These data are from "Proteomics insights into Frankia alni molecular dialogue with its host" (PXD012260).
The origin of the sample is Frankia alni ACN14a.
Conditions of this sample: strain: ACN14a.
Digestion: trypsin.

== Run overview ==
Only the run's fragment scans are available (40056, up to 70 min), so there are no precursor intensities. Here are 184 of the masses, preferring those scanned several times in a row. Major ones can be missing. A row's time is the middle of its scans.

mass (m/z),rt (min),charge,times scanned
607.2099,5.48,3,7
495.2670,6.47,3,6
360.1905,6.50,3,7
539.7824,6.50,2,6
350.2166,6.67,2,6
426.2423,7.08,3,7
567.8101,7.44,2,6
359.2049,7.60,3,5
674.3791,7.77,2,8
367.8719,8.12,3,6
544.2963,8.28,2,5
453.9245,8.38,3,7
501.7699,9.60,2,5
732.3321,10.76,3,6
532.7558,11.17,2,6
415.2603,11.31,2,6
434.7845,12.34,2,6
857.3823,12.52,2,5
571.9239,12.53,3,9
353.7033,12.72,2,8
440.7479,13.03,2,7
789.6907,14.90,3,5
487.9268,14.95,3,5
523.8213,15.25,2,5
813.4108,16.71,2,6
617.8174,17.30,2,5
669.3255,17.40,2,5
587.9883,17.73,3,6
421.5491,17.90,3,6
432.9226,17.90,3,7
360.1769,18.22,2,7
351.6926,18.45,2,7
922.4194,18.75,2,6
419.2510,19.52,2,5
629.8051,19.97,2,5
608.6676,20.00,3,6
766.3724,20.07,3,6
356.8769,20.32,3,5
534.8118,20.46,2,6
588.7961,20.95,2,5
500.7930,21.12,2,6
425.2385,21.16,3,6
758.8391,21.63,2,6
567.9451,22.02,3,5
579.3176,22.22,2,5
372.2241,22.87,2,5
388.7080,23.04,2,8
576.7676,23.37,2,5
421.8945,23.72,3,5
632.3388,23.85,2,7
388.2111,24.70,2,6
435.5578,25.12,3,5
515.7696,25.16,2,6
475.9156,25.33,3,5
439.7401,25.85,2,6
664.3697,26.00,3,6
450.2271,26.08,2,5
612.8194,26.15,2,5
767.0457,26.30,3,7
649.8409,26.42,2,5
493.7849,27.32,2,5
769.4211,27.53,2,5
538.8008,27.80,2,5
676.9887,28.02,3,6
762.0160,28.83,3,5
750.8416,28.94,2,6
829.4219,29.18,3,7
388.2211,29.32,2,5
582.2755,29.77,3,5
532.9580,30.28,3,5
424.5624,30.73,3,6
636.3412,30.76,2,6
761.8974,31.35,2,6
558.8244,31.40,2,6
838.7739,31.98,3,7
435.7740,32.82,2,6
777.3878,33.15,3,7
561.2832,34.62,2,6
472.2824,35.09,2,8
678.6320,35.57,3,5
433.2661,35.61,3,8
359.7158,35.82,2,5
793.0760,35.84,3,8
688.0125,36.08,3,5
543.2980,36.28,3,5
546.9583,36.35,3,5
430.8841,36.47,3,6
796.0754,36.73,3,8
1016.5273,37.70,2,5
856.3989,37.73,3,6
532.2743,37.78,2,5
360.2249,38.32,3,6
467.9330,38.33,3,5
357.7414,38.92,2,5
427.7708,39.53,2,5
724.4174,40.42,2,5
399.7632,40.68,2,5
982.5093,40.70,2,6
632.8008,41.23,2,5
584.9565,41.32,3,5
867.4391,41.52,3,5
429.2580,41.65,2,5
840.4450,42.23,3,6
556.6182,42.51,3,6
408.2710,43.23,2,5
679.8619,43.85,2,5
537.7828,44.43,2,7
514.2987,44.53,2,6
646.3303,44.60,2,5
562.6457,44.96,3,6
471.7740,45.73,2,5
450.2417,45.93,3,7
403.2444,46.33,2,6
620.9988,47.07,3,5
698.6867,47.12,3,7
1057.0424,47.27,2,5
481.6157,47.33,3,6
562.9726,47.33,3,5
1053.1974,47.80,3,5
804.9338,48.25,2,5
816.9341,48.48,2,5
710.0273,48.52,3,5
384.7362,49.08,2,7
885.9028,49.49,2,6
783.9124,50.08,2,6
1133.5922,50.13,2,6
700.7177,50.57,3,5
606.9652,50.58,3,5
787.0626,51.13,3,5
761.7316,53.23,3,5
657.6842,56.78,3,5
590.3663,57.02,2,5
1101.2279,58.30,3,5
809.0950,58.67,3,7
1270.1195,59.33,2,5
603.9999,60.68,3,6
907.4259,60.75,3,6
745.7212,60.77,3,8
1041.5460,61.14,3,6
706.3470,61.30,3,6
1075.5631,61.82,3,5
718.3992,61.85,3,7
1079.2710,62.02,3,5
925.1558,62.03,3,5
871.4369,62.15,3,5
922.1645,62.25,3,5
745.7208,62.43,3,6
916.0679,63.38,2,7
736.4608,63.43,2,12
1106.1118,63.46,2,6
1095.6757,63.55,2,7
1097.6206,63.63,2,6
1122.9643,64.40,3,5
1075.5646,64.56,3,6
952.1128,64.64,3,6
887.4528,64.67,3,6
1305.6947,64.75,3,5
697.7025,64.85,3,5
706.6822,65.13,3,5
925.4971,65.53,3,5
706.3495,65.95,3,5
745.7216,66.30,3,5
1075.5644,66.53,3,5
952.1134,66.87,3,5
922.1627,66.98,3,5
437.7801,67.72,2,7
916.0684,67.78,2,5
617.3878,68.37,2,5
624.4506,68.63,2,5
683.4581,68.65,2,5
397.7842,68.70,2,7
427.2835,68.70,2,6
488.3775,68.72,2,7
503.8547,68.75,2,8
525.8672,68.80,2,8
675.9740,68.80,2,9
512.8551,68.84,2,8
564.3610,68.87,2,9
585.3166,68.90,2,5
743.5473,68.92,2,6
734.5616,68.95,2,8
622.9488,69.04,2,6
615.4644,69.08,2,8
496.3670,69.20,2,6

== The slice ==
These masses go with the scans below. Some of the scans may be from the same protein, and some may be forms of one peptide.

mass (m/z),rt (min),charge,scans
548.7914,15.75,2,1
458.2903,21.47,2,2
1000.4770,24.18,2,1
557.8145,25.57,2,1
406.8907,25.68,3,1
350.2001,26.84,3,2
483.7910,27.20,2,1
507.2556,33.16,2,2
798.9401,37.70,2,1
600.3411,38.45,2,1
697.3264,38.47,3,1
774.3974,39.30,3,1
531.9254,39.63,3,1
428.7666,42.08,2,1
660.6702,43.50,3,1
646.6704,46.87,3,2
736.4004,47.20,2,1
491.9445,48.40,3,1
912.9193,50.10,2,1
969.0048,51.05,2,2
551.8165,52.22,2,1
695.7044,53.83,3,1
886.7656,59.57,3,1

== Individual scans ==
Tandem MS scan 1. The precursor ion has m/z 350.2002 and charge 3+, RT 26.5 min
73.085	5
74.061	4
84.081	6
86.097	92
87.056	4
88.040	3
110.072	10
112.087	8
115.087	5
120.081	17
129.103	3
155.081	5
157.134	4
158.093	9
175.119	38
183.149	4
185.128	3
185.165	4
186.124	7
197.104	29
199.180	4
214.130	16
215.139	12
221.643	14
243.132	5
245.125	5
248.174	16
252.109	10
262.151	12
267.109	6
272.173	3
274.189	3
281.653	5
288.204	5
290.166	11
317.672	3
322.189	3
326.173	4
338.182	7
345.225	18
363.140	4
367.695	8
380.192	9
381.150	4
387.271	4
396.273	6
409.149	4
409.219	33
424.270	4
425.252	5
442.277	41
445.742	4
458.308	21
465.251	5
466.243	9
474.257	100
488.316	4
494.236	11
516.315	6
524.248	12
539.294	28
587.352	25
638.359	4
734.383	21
Matched peaks:
ion	m/z
y1 +R	175.119
y2 +L	288.204
y3 +G	345.225
y4 +P	442.277
y4²⁺	221.643
b2 +IE	243.132
b3 +H	380.192
b4 +N	494.236
y1-NH3	158.093
y4-H2O	424.270
y4-NH3	425.252
a2	215.139
a4	466.243
int(EHN-H2O)	363.140
int(EHN)	381.150
L/I immonium	86.097
N immonium	87.056
H immonium	110.072
R-NH3 immonium	112.087
Possible identities:
1. IEHNIPGLR (confidence 99%)
Protein: Transcriptional regulator (FRAAL0962, Q0RS37)

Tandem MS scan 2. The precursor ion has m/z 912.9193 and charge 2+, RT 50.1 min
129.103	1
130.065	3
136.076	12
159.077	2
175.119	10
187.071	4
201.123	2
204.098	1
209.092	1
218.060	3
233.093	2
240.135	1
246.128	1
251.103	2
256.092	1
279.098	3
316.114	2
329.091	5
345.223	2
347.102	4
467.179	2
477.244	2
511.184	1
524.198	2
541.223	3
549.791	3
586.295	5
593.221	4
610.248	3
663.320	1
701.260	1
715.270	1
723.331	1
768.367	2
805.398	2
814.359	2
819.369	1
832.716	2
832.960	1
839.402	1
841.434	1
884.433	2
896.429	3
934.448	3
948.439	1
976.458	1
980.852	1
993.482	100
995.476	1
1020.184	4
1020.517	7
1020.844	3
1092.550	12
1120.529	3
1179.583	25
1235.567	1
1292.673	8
Matched peaks:
ion	m/z
y1 +R	175.119
y3 +VA	345.223
y6 +YME	768.367
y7 +A	839.402
y8 +G	896.429
y9 +P	993.482
y10 +V	1092.550
y11 +S	1179.583
y12 +L	1292.673
b2 +GE	187.071
b3 +E	316.114
y9-NH3	976.458
b7-H2O	715.270
a2	159.077
int(LS)	201.123
int(GC(+57.02))	218.060
int(EGC(+57.02)-H2O)	329.091
int(EGC(+57.02))	347.102
Y immonium	136.076
Possible identities:
1. GEEGC(+57.02)LSVPGAYMEVAR (confidence 99%)
Protein: Peptide deformylase (def, Q0RUN7)

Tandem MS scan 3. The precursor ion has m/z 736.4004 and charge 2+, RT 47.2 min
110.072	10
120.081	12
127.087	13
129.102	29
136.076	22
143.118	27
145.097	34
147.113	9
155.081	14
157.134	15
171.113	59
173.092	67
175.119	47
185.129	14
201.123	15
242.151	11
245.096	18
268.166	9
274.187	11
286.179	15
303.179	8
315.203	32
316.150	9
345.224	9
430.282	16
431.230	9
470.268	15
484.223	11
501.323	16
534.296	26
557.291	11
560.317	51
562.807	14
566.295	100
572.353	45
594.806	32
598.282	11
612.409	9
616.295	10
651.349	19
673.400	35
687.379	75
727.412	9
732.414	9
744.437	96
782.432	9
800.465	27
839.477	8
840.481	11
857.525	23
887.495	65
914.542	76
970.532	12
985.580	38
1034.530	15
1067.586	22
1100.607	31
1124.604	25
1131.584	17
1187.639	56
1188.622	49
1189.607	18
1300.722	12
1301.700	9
Matched peaks:
ion	m/z
y1 +R	175.119
y2 +V	274.187
y4 +GV	430.282
y6 +AA	572.353
y7 +D	687.379
y8 +L	800.465
y9 +S	887.495
y10 +M(+15.99)	1034.530
y11 +P	1131.584
y11²⁺	566.295
y12²⁺ +G	594.806
y13 +L	1301.700
y13²⁺	651.349
b2 +VA	171.113
y10-CH4SO	970.532
y11-CH4SO	1067.586
y11-CH4SO²⁺	534.296
y11-H2O²⁺	557.291
y12-CH4SO	1124.604
y12-CH4SO²⁺	562.807
a2	143.118
int(ALG)	242.151
int(LGP)	268.166
int(SLD)	316.150
Possible identities:
1. VALGPM(+15.99)SLDAAGVVR (confidence 99%)
Protein: Mycothiol-dependent maleylpyruvate isomerase metal-binding domain-containing protein (FRAAL6463, Q0RBU4)

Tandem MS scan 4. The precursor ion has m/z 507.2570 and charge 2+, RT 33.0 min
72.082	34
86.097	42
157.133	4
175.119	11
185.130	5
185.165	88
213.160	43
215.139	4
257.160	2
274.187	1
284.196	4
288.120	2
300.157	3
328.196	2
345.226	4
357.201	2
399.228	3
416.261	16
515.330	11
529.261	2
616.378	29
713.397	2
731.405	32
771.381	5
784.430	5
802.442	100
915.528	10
Matched peaks:
ion	m/z
y1 +R	175.119
y7	771.381
b3 +LEG	300.157
a2	215.139
L/I immonium	86.097
Possible identities:
1. LEGTGYFAR (confidence 90%)
Protein: Peptide deformylase (def, Q0RUN7)
Another precursor seems to contribute: VLADTVAAVR, 2+, precursor 507.80. Ions: b2 213.160, y2 274.187, b3 284.196, y3 345.226, y4 416.261, y5 515.330, y6 616.378, y7 731.405, y8 802.442, y9 915.528

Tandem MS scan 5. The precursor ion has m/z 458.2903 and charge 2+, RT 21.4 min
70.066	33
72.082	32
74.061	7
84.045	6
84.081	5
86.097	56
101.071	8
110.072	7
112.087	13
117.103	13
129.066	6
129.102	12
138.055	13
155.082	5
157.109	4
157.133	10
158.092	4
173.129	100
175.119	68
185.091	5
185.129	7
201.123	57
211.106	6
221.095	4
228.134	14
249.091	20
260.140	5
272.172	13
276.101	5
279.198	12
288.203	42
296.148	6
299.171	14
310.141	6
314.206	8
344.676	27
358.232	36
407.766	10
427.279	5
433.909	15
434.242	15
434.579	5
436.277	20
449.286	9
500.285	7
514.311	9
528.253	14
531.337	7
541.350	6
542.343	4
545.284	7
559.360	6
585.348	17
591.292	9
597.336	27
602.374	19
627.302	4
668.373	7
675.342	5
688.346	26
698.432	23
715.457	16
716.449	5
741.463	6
Matched peaks:
ion	m/z
y1 +R	175.119
y4 +SLR	531.337
y5 +A	602.374
y6 +I	715.457
y6²⁺	358.232
y7²⁺ +V	407.766
b2 +TV	201.123
b3 +I	314.206
b7	741.463
y1-H2O	157.109
y1-NH3	158.092
y3-NH3	427.279
y4-NH3	514.311
y5-NH3	585.348
y6-NH3	698.432
a1	74.061
a2	173.129
parent-H2O²⁺	449.286
int(IA-CO)	157.133
int(IA)	185.129
V immonium	72.082
L/I immonium	86.097
R-NH3 immonium	112.087
Possible identities:
1. TVIASLRR (confidence 99%)
Protein: Mycothiol-dependent maleylpyruvate isomerase metal-binding domain-containing protein (FRAAL6463, Q0RBU4)

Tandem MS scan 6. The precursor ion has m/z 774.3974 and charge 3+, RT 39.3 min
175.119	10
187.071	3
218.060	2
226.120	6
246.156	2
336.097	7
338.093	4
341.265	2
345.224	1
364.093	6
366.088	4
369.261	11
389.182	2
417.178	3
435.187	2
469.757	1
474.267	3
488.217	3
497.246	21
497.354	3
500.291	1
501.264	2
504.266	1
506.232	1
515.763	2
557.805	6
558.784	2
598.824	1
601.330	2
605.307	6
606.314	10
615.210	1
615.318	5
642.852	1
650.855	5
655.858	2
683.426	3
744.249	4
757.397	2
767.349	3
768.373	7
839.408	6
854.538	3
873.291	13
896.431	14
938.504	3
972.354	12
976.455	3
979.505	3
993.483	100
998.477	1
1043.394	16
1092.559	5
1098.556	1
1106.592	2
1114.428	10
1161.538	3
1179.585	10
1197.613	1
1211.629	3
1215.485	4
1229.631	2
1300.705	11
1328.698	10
Against scan 2, the neutral mass is about 496.35 Da heavier. The peaks in common include that scan's y1, y3, y6, y7, y8, y9, y10 and y11. Shifted by that mass: that scan's b2 to 683.426 (b6 here).
Matched peaks:
ion	m/z
y1 +R	175.119
y2 +A	246.156
y3 +V	345.224
y4 +E	474.267
y5 +M	605.307
y6 +Y	768.373
y7 +A	839.408
y8 +G	896.431
y9 +P	993.483
y9²⁺	497.246
y10 +V	1092.559
y11 +S	1179.585
b3 +RLV	369.261
b4 +K	497.354
b6 +GE	683.426
b11	1229.631
b11²⁺	615.318
b12 +V	1328.698
y9-NH3	976.455
b11-H2O	1211.629
b11-H2O²⁺	606.314
a3	341.265
a12	1300.705
int(GE)	187.071
int(GC(+57.02))	218.060
int(PGA)	226.120
int(PGAY)	389.182
Possible identities:
1. RLVKGEEGC(+57.02)LSVPGAYMEVAR (confidence 99%)
Protein: Peptide deformylase (def, Q0RUN7)

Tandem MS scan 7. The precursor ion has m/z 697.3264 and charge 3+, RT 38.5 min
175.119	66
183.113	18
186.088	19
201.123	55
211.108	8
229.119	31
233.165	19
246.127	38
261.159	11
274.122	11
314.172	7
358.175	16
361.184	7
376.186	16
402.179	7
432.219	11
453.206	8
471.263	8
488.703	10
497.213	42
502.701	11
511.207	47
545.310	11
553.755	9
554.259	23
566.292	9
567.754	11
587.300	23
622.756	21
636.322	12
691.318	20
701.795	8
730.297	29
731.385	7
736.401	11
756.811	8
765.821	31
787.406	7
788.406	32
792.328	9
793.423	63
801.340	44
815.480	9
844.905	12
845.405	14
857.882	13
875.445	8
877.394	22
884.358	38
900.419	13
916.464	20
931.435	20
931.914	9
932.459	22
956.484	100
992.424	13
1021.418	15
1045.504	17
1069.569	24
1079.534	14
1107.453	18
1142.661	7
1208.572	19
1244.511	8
Matched peaks:
ion	m/z
y1 +R	175.119
y4 +YLD	566.292
y6 +GL	736.401
y7 +G	793.423
y8 +Y	956.484
y9 +L	1069.569
y14²⁺	844.905
b2 +C(+57.02)L	274.122
b3 +Q	402.179
b7	884.358
b8 +H	1021.418
b8²⁺	511.207
b9²⁺ +L	567.754
y15-NH3²⁺	900.419
b8-NH3²⁺	502.701
a2	246.127
y14²⁺ iso1	845.405
Possible identities:
1. C(+57.02)LQHETDHLYGGLYLDR (confidence 90%)
Protein: Peptide deformylase (def, Q0RUN7)

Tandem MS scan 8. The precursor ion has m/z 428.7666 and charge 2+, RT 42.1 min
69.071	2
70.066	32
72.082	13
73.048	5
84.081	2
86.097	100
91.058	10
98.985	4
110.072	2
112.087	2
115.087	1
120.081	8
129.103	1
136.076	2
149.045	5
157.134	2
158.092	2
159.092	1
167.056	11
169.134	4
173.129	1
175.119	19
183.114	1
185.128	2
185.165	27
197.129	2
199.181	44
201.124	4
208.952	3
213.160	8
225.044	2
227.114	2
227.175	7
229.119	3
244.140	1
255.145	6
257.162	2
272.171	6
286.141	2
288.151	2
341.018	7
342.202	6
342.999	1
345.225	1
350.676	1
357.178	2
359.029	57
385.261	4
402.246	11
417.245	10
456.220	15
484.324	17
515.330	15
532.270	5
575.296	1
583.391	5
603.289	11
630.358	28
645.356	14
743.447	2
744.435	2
Matched peaks:
ion	m/z
y1 +R	175.119
y3 +AV	345.225
y4 +G	402.246
y5 +L	515.330
y6 +D	630.358
y7 +I	743.447
b2 +LI	227.175
b3 +D	342.202
y1-NH3	158.092
y2-NH3	257.162
a2	199.181
int(ID-CO)	201.124
int(ID)	229.119
int(DLG)	286.141
int(DLGA)	357.178
V immonium	72.082
L/I immonium	86.097
R-NH3 immonium	112.087
Possible identities:
1. LIDLGAVR (confidence 99%)
Protein: non-specific serine/threonine protein kinase (FRAAL3895, Q0RIX7)

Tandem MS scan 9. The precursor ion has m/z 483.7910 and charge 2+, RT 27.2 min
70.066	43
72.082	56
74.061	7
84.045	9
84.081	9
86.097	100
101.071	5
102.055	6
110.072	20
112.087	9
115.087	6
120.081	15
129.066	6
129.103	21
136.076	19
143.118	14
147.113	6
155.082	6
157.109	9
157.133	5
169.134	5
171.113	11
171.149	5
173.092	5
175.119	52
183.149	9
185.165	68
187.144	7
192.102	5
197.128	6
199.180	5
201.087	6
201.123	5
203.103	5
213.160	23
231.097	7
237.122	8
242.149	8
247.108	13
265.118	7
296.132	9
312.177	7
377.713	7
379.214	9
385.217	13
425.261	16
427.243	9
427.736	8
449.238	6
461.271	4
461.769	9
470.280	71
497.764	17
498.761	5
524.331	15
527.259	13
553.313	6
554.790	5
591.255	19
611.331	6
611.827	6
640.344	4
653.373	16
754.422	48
Matched peaks:
ion	m/z
y1 +R	175.119
y2 +H	312.177
y3 +L	425.261
y4 +V	524.331
y5 +E	653.373
y6 +T	754.422
y6²⁺	377.713
b2 +VL	213.160
y1-H2O	157.109
a2	185.165
int(TE-CO)	203.103
int(TE)	231.097
V immonium	72.082
T immonium	74.061
E-H2O immonium	84.045
L/I immonium	86.097
E immonium	102.055
H immonium	110.072
R-NH3 immonium	112.087
Possible identities:
1. VLTEVLHR (confidence 99%)
Protein: MoxR-type regulatory protein (FRAAL2186, Q0RNQ1)

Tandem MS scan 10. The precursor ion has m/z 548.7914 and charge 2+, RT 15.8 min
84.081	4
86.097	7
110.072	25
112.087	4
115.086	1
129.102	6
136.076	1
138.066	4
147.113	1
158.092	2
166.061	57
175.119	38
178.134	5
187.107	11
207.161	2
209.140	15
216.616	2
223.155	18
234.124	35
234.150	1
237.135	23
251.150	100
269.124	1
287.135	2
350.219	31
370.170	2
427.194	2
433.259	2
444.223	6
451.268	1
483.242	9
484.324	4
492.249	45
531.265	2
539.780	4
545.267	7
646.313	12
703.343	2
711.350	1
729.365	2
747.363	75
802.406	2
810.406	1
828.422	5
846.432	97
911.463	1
Matched peaks:
ion	m/z
y1 +R	175.119
y4 +GPD	444.223
y5 +T	545.267
y6 +T	646.313
y7 +T	747.363
y8 +V	846.432
y9²⁺ +H	492.249
b2 +IH	251.150
b3 +V	350.219
b4 +T	451.268
y1-NH3	158.092
y3-NH3	370.170
y4-NH3	427.194
y8-H2O	828.422
y9-H2O²⁺	483.242
b4-H2O	433.259
a2	223.155
parent-H2O²⁺	539.780
int(HV-CO)	209.140
int(HV)	237.135
L/I immonium	86.097
H immonium	110.072
R-NH3 immonium	112.087
Possible identities:
1. IHVTTTGPDR (confidence 99%)
Protein: Mycothiol-dependent maleylpyruvate isomerase metal-binding domain-containing protein (FRAAL6463, Q0RBU4)

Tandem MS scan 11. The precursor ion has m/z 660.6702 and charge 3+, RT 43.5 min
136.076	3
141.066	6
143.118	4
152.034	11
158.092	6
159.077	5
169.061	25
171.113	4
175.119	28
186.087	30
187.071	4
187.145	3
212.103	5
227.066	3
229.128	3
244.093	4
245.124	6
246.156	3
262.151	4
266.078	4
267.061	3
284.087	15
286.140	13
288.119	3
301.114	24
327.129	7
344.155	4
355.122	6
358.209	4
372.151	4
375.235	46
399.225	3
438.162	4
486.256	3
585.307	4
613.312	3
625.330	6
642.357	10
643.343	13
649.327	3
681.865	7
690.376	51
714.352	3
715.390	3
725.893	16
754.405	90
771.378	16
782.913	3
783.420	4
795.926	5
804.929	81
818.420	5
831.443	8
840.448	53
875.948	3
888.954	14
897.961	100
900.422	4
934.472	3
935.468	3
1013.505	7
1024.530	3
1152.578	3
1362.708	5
Matched peaks:
ion	m/z
y1 +R	175.119
y2 +A	246.156
y5 +GYF	613.312
y6 +T	714.352
y7 +G	771.378
y8 +E	900.422
y9 +L	1013.505
y10²⁺ +R	585.307
y12²⁺ +PL	690.376
y13²⁺ +A	725.893
y14²⁺ +G	754.405
y15²⁺ +T	804.929
y16²⁺ +A	840.448
y17²⁺ +D	897.961
b2 +GQ	186.087
b3 +D	301.114
b4 +A	372.151
y2-NH3	229.128
y10-NH3	1152.578
y12-NH3	1362.708
y12-NH3²⁺	681.865
y15-H2O²⁺	795.926
y16-H2O²⁺	831.443
y17-H2O²⁺	888.954
b2-NH3	169.061
b3-NH3	284.087
b4-NH3	355.122
a2	158.092
a4	344.155
int(TG-H2O)	141.066
int(TG)	159.077
int(DA)	187.071
int(QD)	244.093
int(DAT)	288.119
Y immonium	136.076
Possible identities:
1. GQDATGAPLRLEGTGYFAR (confidence 99%)
Protein: Peptide deformylase (def, Q0RUN7)

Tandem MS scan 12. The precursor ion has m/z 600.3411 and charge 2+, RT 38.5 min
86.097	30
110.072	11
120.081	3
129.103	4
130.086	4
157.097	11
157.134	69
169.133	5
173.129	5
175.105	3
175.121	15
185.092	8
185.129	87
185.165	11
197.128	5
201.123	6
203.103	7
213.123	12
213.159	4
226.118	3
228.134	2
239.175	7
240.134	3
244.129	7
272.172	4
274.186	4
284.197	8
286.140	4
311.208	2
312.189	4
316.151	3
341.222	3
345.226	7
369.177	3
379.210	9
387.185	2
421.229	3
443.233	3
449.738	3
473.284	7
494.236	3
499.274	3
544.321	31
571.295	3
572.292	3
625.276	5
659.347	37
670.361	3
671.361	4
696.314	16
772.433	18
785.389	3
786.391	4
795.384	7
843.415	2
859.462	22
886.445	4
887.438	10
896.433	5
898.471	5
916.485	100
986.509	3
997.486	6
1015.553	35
Matched peaks:
ion	m/z
y1 +R	175.121
y2 +V	274.186
y3 +A	345.226
y4 +Q	473.284
y5 +A	544.321
y6 +D	659.347
y7 +L	772.433
y8 +S	859.462
y9 +G	916.485
y10 +V	1015.553
b2 +AL	185.129
b3 +V	284.197
b4 +G	341.222
y8-H2O²⁺	421.229
y9-H2O	898.471
y9-H2O²⁺	449.738
y10-H2O²⁺	499.274
a2	157.134
int(VG-CO)	129.103
int(VG)	157.097
int(SL-CO)	173.129
int(LV-CO)	185.165
int(SL)	201.123
int(LV)	213.159
int(VGS-H2O)	226.118
int(VGS)	244.129
int(SLD)	316.151
int(SLDA)	387.185
L/I immonium	86.097
Possible identities:
1. ALVGSLDAQAVR (confidence 99%)
Protein: Mycothiol-dependent maleylpyruvate isomerase metal-binding domain-containing protein (FRAAL6463, Q0RBU4)

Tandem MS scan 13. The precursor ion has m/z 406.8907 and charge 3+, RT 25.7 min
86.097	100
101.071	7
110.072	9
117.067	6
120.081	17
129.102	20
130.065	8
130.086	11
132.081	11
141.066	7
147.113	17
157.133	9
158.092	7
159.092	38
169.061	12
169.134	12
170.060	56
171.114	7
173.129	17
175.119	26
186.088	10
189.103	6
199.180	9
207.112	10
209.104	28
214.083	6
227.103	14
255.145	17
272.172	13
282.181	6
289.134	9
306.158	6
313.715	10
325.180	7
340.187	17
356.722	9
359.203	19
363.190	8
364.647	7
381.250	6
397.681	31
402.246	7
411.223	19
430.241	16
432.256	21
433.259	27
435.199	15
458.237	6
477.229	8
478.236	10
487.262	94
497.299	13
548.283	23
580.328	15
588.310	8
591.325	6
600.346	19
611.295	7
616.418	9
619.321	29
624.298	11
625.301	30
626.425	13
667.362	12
Matched peaks:
ion	m/z
y1 +R	175.119
y2 +P	272.172
y3 +S	359.203
y4 +A	430.241
y5 +G	487.262
y6 +L	600.346
b2 +AH	209.104
b3 +P	306.158
b4 +E	435.199
b5 +I	548.283
b6 +A	619.321
y1-NH3	158.092
y2-NH3	255.145
y4-NH3²⁺	207.112
a6	591.325
int(LG)	171.114
int(PE)	227.103
int(PEI)	340.187
int(PEIA)	411.223
L/I immonium	86.097
H immonium	110.072
Possible identities:
1. AHPEIALGASPR (confidence 99%)
Protein: MoxR-type regulatory protein (FRAAL2186, Q0RNQ1)

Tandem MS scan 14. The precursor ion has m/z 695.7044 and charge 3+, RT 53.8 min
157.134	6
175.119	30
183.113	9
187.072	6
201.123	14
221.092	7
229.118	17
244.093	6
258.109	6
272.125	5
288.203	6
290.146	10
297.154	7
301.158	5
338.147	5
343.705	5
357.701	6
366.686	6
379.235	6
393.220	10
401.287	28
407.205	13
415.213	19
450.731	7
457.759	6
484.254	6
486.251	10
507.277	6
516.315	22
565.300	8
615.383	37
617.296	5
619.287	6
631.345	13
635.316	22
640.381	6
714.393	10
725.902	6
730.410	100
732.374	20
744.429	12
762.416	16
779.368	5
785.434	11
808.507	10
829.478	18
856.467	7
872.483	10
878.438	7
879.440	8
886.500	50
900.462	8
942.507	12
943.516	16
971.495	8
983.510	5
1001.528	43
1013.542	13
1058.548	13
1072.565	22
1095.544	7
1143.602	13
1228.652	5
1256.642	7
Matched peaks:
ion	m/z
y1 +R	175.119
y2 +L	288.203
y3 +L	401.287
y4 +D	516.315
y5 +V	615.383
y6 +D	730.410
y7 +V	829.478
y8 +G	886.500
y9 +D	1001.528
y10 +A	1072.565
y11 +A	1143.602
y14²⁺ +PPL	725.902
b2 +LD	229.118
b6	635.316
b7 +P	732.374
b7²⁺	366.686
b8²⁺ +P	415.213
b9 +L	942.507
b10 +A	1013.542
b10²⁺	507.277
y9-H2O	983.510
a2	201.123
int(AD)	187.072
int(ADG)	244.093
int(AAD)	258.109
int(DGV)	272.125
int(PPLA)	379.235
int(PAHT)	407.205
int(PPLAAD)	565.300
Possible identities:
1. LDPAHTPPLAADGVDVDLLR (confidence 99%)
Protein: Mycothiol-dependent maleylpyruvate isomerase metal-binding domain-containing protein (FRAAL6463, Q0RBU4)

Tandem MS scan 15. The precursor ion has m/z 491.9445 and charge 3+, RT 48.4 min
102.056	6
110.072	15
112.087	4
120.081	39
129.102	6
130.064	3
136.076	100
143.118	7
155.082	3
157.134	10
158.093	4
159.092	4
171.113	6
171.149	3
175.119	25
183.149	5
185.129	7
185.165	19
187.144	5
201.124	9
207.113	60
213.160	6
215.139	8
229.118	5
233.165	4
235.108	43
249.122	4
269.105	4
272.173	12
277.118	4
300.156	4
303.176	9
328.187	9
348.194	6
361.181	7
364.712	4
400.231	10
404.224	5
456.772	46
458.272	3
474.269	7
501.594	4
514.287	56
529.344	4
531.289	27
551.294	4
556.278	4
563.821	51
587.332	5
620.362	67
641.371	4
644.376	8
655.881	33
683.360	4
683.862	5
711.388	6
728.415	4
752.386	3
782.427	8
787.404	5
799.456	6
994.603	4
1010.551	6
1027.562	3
Matched peaks:
ion	m/z
y1 +R	175.119
y2 +P	272.173
y6	728.415
y6²⁺	364.712
y7 +A	799.456
y7²⁺	400.231
y8²⁺ +L	456.772
y9 +D	1027.562
y9²⁺	514.287
y10²⁺ +V	563.821
y11²⁺ +L	620.362
y12²⁺ +A	655.881
b2 +YA	235.108
b3 +L	348.194
y1-NH3	158.093
y6-NH3	711.388
y7-NH3	782.427
a2	207.113
int(AL-CO)	157.134
int(AL)	185.129
int(LV-CO)	185.165
int(DL-CO)	201.124
int(LV)	213.160
int(DL)	229.118
int(DLA)	300.156
int(LVD)	328.187
R-NH3 immonium	112.087
Y immonium	136.076
Possible identities:
1. YALVDLANSVRPR (confidence 99%)
Protein: non-specific serine/threonine protein kinase (FRAAL3895, Q0RIX7)
Another precursor seems to contribute: VAGQEAFEIGLADR, 3+, precursor 492.59. Ions: b2 171.113, y3 361.181, y4 474.269, y5 531.289, y6 644.376

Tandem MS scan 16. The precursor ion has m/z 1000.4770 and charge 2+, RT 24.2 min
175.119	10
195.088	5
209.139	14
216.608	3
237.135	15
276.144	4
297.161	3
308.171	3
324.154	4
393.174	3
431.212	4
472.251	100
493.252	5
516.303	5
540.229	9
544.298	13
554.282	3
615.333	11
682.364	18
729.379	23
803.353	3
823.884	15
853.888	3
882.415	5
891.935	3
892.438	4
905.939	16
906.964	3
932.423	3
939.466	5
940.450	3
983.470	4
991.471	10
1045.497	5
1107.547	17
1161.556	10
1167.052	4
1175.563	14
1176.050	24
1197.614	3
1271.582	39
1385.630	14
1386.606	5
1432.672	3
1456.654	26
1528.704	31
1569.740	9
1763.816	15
Matched peaks:
ion	m/z
y1 +R	175.119
y4 +PAE	472.251
y7 +ESD	803.353
y11	1271.582
y12 +N	1385.630
y13 +A	1456.654
y14 +L	1569.740
y16 +GH	1763.816
y16²⁺	882.415
b2 +HV	237.135
b4 +GH	431.212
b5 +L	544.298
b6 +A	615.333
b7 +N	729.379
b11	1197.614
b14 +ESD	1528.704
b3-H2O	276.144
a2	209.139
a5	516.303
parent-H2O²⁺	991.471
int(GH)	195.088
int(GHL)	308.171
Possible identities:
1. HVGHLANPELEESDPAER (confidence 99%)
Protein: Peptide deformylase (def, Q0RUN7)

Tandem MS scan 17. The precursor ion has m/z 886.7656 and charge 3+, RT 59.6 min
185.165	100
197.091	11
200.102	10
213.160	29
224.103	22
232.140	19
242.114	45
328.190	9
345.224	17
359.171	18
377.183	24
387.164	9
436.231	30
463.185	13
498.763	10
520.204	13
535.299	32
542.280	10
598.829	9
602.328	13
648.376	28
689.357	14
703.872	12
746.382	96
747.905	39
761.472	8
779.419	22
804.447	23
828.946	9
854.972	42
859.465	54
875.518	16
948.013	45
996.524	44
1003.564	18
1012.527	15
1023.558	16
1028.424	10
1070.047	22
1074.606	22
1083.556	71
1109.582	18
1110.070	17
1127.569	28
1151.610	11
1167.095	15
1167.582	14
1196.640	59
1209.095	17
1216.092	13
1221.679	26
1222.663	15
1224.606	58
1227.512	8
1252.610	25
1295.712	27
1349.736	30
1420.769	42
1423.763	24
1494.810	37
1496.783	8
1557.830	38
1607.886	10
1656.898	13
Matched peaks:
ion	m/z
y2 +GR	232.140
y3 +I	345.224
y6 +GAE	602.328
y7 +S	689.357
y8 +G	746.382
y9 +L	859.465
y10 +H	996.524
y10²⁺	498.763
y11 +S	1083.556
y11²⁺	542.280
y12 +L	1196.640
y12²⁺	598.829
y13 +V	1295.712
y14 +Q	1423.763
y15 +A	1494.810
y15²⁺	747.905
y16 +I	1607.886
y16²⁺	804.447
y17²⁺ +T	854.972
y18²⁺ +W	948.013
y19²⁺ +E	1012.527
y20²⁺ +D	1070.047
y21²⁺ +D	1127.569
y22²⁺ +Y	1209.095
y23²⁺ +S	1252.610
b3 +GPS	242.114
b5 +YD	520.204
y14-NH3²⁺	703.872
b3-H2O	224.103
b4-H2O	387.164
int(AQ)	200.102
int(PSYD)	463.185
Possible identities:
1. GPSYDDEWTIAQVLSHLGSGAEIGR (confidence 99%)
Protein: Mycothiol-dependent maleylpyruvate isomerase metal-binding domain-containing protein (FRAAL6463, Q0RBU4)
Another precursor seems to contribute: LVDDGDFLEVHAQFAQNLIVGFGR, 3+, precursor 887.46. Ions: b2 213.160, b3 328.190, y4 436.231, y5 535.299, y7 761.472, y9 1003.564, y10 1074.606, y11 1221.679, y12 1349.736, y13 1420.769, y14 1557.830, y15 1656.898

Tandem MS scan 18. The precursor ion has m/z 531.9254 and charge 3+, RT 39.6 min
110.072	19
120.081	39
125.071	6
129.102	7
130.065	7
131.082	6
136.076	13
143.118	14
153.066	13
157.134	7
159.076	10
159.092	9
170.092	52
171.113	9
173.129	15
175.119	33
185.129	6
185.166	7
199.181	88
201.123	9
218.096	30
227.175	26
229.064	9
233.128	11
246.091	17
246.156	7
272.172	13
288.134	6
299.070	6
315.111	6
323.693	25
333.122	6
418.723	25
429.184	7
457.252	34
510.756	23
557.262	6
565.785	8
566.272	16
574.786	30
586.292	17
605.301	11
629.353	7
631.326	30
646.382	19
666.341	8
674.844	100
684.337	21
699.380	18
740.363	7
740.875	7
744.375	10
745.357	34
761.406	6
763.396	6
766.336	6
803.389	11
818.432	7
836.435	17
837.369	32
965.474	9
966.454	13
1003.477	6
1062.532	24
Matched peaks:
ion	m/z
y1 +R	175.119
y2 +P	272.172
y5 +FAR	646.382
y5²⁺	323.693
y6 +D	761.406
y8²⁺ +C(+57.02)V	510.756
y9²⁺ +Q	574.786
y10²⁺ +L	631.326
y11²⁺ +S	674.844
y12²⁺ +M	740.363
b2 +NM	246.091
b3 +S	333.122
y5-NH3	629.353
y6-NH3	744.375
y8-NH3	1003.477
y9-H2O²⁺	565.785
y9-NH3²⁺	566.272
b2-NH3	229.064
b3-H2O	315.111
b4-NH3	429.184
a2	218.096
int(SL-CO)	173.129
int(SL)	201.123
F immonium	120.081
Possible identities:
1. NMSLQC(+57.02)VDFARPR (confidence 99%)
Protein: Transcriptional regulator (FRAAL0962, Q0RS37)
Another precursor seems to contribute: IIASFPEHLEPGQR, 3+, precursor 531.95. Ions: b2 227.175, y4 457.252, y5 586.292, y6 699.380, y7 836.435, y8 965.474, y9 1062.532

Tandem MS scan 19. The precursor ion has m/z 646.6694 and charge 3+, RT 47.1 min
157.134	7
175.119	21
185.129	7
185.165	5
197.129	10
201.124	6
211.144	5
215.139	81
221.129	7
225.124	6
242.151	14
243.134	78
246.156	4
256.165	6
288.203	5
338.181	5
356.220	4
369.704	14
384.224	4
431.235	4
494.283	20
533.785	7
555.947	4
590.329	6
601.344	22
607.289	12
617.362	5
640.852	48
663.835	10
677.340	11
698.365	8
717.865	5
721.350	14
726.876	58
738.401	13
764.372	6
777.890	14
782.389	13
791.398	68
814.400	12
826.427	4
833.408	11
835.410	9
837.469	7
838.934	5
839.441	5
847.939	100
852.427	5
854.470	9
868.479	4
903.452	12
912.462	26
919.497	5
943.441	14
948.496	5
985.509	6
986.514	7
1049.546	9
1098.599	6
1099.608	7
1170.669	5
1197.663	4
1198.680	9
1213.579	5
Matched peaks:
ion	m/z
y1 +R	175.119
y6	677.340
y7 +H	814.400
y8 +E	943.441
y11 +GNV	1213.579
y11²⁺	607.289
y12²⁺ +L	663.835
y13²⁺ +D	721.350
y14²⁺ +I	777.890
b3 +AAL	256.165
b4 +Q	384.224
y15-NH3²⁺	833.408
Possible identities:
1. AALQIDLGNVEHGC(+57.02)ALTR (confidence 90%)
2. IEIEGDTLTLAATDRYR isolated at M+1 (confidence 5%)
Protein: Transcriptional regulator (FRAAL0962, Q0RS37)
Another precursor seems to contribute: VTATRPLDMIVHGLGAQR, 3+, precursor 645.69. Ions: b2 201.124, y4 431.235, y6 601.344, y7 738.401, y8 837.469, b8 854.470, b9 985.509, b10 1098.599, b11 1197.663

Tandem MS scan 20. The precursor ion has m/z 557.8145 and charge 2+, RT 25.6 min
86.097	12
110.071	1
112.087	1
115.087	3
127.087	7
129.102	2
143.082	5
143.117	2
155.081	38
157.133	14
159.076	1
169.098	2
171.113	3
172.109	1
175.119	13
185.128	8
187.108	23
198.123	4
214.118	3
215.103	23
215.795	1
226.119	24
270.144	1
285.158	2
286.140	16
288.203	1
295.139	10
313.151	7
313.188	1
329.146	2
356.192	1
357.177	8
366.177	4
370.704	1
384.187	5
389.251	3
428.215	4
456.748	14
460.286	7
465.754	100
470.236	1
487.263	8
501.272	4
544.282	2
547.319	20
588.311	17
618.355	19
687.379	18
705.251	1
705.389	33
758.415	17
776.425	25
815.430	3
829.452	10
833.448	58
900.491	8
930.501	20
Matched peaks:
ion	m/z
y1 +R	175.119
y2 +L	288.203
y3 +T	389.251
y4 +A	460.286
y5 +S	547.319
y6 +A	618.355
y7 +S	705.389
y8 +A	776.425
y9 +G	833.448
y10 +P	930.501
y10²⁺	465.754
y11²⁺ +A	501.272
b2 +LA	185.128
y7-H2O	687.379
y8-H2O	758.415
y9-H2O	815.430
y10-H2O²⁺	456.748
a2	157.133
int(PG-CO)	127.087
int(PG)	155.081
int(AS)	159.076
int(AP)	169.098
int(APG)	226.119
int(PGAS)	313.151
int(PGASA)	384.187
L/I immonium	86.097
R-NH3 immonium	112.087
Possible identities:
1. LAPGASASATLR (confidence 99%)
Protein: DUF4232 domain-containing protein (FRAAL4936, Q0RG12)
Another precursor seems to contribute: DVAAAVTPNTR, 2+, precursor 557.80. Ions: b2 215.103, b3 286.140, b4 357.177, b5 428.215, y4 487.263, y5 588.311, y8 829.452, y9 900.491

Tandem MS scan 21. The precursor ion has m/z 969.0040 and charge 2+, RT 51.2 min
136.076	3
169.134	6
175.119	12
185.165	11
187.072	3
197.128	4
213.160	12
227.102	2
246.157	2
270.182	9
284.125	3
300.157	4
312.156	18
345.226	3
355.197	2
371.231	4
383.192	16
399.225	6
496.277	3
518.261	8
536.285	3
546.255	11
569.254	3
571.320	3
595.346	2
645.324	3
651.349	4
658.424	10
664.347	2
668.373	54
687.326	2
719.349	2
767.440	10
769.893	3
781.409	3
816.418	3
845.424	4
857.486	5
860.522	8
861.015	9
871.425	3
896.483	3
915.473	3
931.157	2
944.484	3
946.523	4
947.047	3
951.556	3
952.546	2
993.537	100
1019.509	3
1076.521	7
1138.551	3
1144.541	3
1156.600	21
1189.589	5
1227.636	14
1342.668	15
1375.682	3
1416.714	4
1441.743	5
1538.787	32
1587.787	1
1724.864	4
Matched peaks:
ion	m/z
y1 +R	175.119
y2 +A	246.157
y3 +V	345.226
y5 +PE	571.320
y6 +P	668.373
y7 +V	767.440
y8 +E	896.483
y9 +P	993.537
y10 +Y	1156.600
y11 +A	1227.636
y12 +D	1342.668
y13 +V	1441.743
y14 +P	1538.787
y14²⁺	769.893
y16 +GE	1724.864
b2 +VL	213.160
b3 +G	270.182
b4 +E	399.225
b5 +P	496.277
b6 +V	595.346
b8 +DA	781.409
y6-NH3	651.349
a2	185.165
a4	371.231
int(PV-CO)	169.134
int(GE)	187.072
int(PV)	197.128
int(EP)	227.102
int(GEP)	284.125
int(LGE)	300.157
int(PVD)	312.156
int(GEPV)	383.192
int(PVDAY)	546.255
Y immonium	136.076
Possible identities:
1. VLGEPVDAYPEVPPEVAR (confidence 99%)
Protein: Peptide deformylase (def, Q0RUN7)

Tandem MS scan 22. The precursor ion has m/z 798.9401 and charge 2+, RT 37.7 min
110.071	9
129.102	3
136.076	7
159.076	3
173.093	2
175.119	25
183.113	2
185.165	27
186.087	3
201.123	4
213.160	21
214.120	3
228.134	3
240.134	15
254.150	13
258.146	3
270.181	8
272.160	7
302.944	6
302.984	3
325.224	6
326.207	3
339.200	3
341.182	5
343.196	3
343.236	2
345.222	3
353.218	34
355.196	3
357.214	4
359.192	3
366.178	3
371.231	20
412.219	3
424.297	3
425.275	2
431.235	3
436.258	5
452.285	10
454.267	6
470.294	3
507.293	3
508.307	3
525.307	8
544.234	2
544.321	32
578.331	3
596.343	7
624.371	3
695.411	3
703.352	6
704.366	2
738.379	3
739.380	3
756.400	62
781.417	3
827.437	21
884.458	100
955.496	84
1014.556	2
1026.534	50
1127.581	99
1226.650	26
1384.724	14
Matched peaks:
ion	m/z
y1 +R	175.119
y3 +GL	345.222
y5 +QA	544.321
y7 +PD	756.400
y8 +A	827.437
y9 +G	884.458
y10 +A	955.496
y11 +A	1026.534
y12 +T	1127.581
y13 +V	1226.650
y15 +GT	1384.724
b2 +VL	213.160
b3 +G	270.181
b4 +T	371.231
b5 +V	470.294
y7-NH3	739.380
b4-H2O	353.218
b5-H2O	452.285
b7-H2O	624.371
b8-H2O	695.411
a2	185.165
a4	343.236
int(GT)	159.076
int(TA)	173.093
int(TV-H2O)	183.113
int(TV)	201.123
int(GTV-H2O)	240.134
int(LGT-H2O)	254.150
int(GTV)	258.146
int(LGT)	272.160
int(VTAA)	343.196
int(GTVT)	359.192
Possible identities:
1. VLGTVTAAGAPDQAGLR (confidence 99%)
Protein: non-specific serine/threonine protein kinase (FRAAL3895, Q0RIX7)

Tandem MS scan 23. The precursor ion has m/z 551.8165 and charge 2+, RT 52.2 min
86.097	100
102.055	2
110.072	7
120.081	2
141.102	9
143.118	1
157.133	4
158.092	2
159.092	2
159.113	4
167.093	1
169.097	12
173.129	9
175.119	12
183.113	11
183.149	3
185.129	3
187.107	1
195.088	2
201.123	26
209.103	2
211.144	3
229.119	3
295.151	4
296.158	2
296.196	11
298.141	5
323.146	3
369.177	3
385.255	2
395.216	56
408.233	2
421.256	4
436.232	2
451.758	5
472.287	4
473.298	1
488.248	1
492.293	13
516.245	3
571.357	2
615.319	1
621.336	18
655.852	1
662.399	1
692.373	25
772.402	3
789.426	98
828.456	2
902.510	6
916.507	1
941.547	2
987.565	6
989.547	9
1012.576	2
Matched peaks:
ion	m/z
y1 +R	175.119
y3 +FV	421.256
y4 +A	492.293
y5 +E	621.336
y6 +A	692.373
y7 +P	789.426
y7²⁺	395.216
y8 +L	902.510
y8²⁺	451.758
y9 +S	989.547
b2 +LS	201.123
y1-NH3	158.092
y7-NH3	772.402
b2-H2O	183.113
b3-H2O	296.196
a2	173.129
int(PA-CO)	141.102
int(PA)	169.097
int(LP-CO)	183.149
int(LP)	211.144
int(PAE)	298.141
int(PAEA)	369.177
int(PAEAF)	516.245
L/I immonium	86.097
E immonium	102.055
F immonium	120.081
Possible identities:
1. LSLPAEAFVR (confidence 99%)
Protein: Mycothiol-dependent maleylpyruvate isomerase metal-binding domain-containing protein (FRAAL6463, Q0RBU4)

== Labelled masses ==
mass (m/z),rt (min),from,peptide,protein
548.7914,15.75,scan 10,IHVTTTGPDR,Mycothiol-dependent maleylpyruvate isomerase metal-binding domain-containing protein (Q0RBU4)
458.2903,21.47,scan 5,TVIASLRR,Mycothiol-dependent maleylpyruvate isomerase metal-binding domain-containing protein (Q0RBU4)
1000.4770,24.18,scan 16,HVGHLANPELEESDPAER,def
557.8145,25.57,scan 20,LAPGASASATLR,DUF4232 domain-containing protein (Q0RG12)
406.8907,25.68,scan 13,AHPEIALGASPR,MoxR-type regulatory protein (Q0RNQ1)
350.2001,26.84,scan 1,IEHNIPGLR,Transcriptional regulator (Q0RS37)
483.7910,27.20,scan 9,VLTEVLHR,MoxR-type regulatory protein (Q0RNQ1)
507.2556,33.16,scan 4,LEGTGYFAR,def
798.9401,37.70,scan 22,VLGTVTAAGAPDQAGLR,non-specific serine/threonine protein kinase (Q0RIX7)
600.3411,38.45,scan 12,ALVGSLDAQAVR,Mycothiol-dependent maleylpyruvate isomerase metal-binding domain-containing protein (Q0RBU4)
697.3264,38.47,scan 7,C(+57.02)LQHETDHLYGGLYLDR,def
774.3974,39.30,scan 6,RLVKGEEGC(+57.02)LSVPGAYMEVAR,def
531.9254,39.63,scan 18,NMSLQC(+57.02)VDFARPR,Transcriptional regulator (Q0RS37)
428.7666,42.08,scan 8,LIDLGAVR,non-specific serine/threonine protein kinase (Q0RIX7)
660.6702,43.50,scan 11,GQDATGAPLRLEGTGYFAR,def
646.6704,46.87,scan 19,AALQIDLGNVEHGC(+57.02)ALTR,Transcriptional regulator (Q0RS37)
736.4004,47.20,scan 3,VALGPM(+15.99)SLDAAGVVR,Mycothiol-dependent maleylpyruvate isomerase metal-binding domain-containing protein (Q0RBU4)
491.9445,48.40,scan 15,YALVDLANSVRPR,non-specific serine/threonine protein kinase (Q0RIX7)
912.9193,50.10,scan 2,GEEGC(+57.02)LSVPGAYMEVAR,def
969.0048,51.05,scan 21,VLGEPVDAYPEVPPEVAR,def
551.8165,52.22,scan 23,LSLPAEAFVR,Mycothiol-dependent maleylpyruvate isomerase metal-binding domain-containing protein (Q0RBU4)
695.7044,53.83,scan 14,LDPAHTPPLAADGVDVDLLR,Mycothiol-dependent maleylpyruvate isomerase metal-binding domain-containing protein (Q0RBU4)
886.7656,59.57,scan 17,GPSYDDEWTIAQVLSHLGSGAEIGR,Mycothiol-dependent maleylpyruvate isomerase metal-binding domain-containing protein (Q0RBU4)

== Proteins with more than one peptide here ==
- Scans 1, 18 and 19: 3 peptides of Transcriptional regulator (FRAAL0962, Q0RS37). These scans cover residues 133-141, 230-242 and 357-374 of its 419 residues.
- Scans 2, 4, 6, 7, 11, 16 and 21: 7 peptides of Peptide deformylase (def, Q0RUN7). These scans cover residues 21-38, 110-148 and 156-191 of its 224 residues.
- Scans 3, 5, 10, 12, 14, 17 and 23: 7 peptides of Mycothiol-dependent maleylpyruvate isomerase metal-binding domain-containing protein (FRAAL6463, Q0RBU4). These scans cover residues 6-13, 20-56, 117-131, 182-191, 215-224 and 230-249 of its 255 residues.
- Scans 8, 15 and 22: 3 peptides of non-specific serine/threonine protein kinase (FRAAL3895, Q0RIX7). These scans cover residues 321-328, 654-670 and 746-758 of its 761 residues.
- Scans 9 and 13: 2 peptides of MoxR-type regulatory protein (FRAAL2186, Q0RNQ1). These scans cover residues 237-248 and 306-313 of its 329 residues.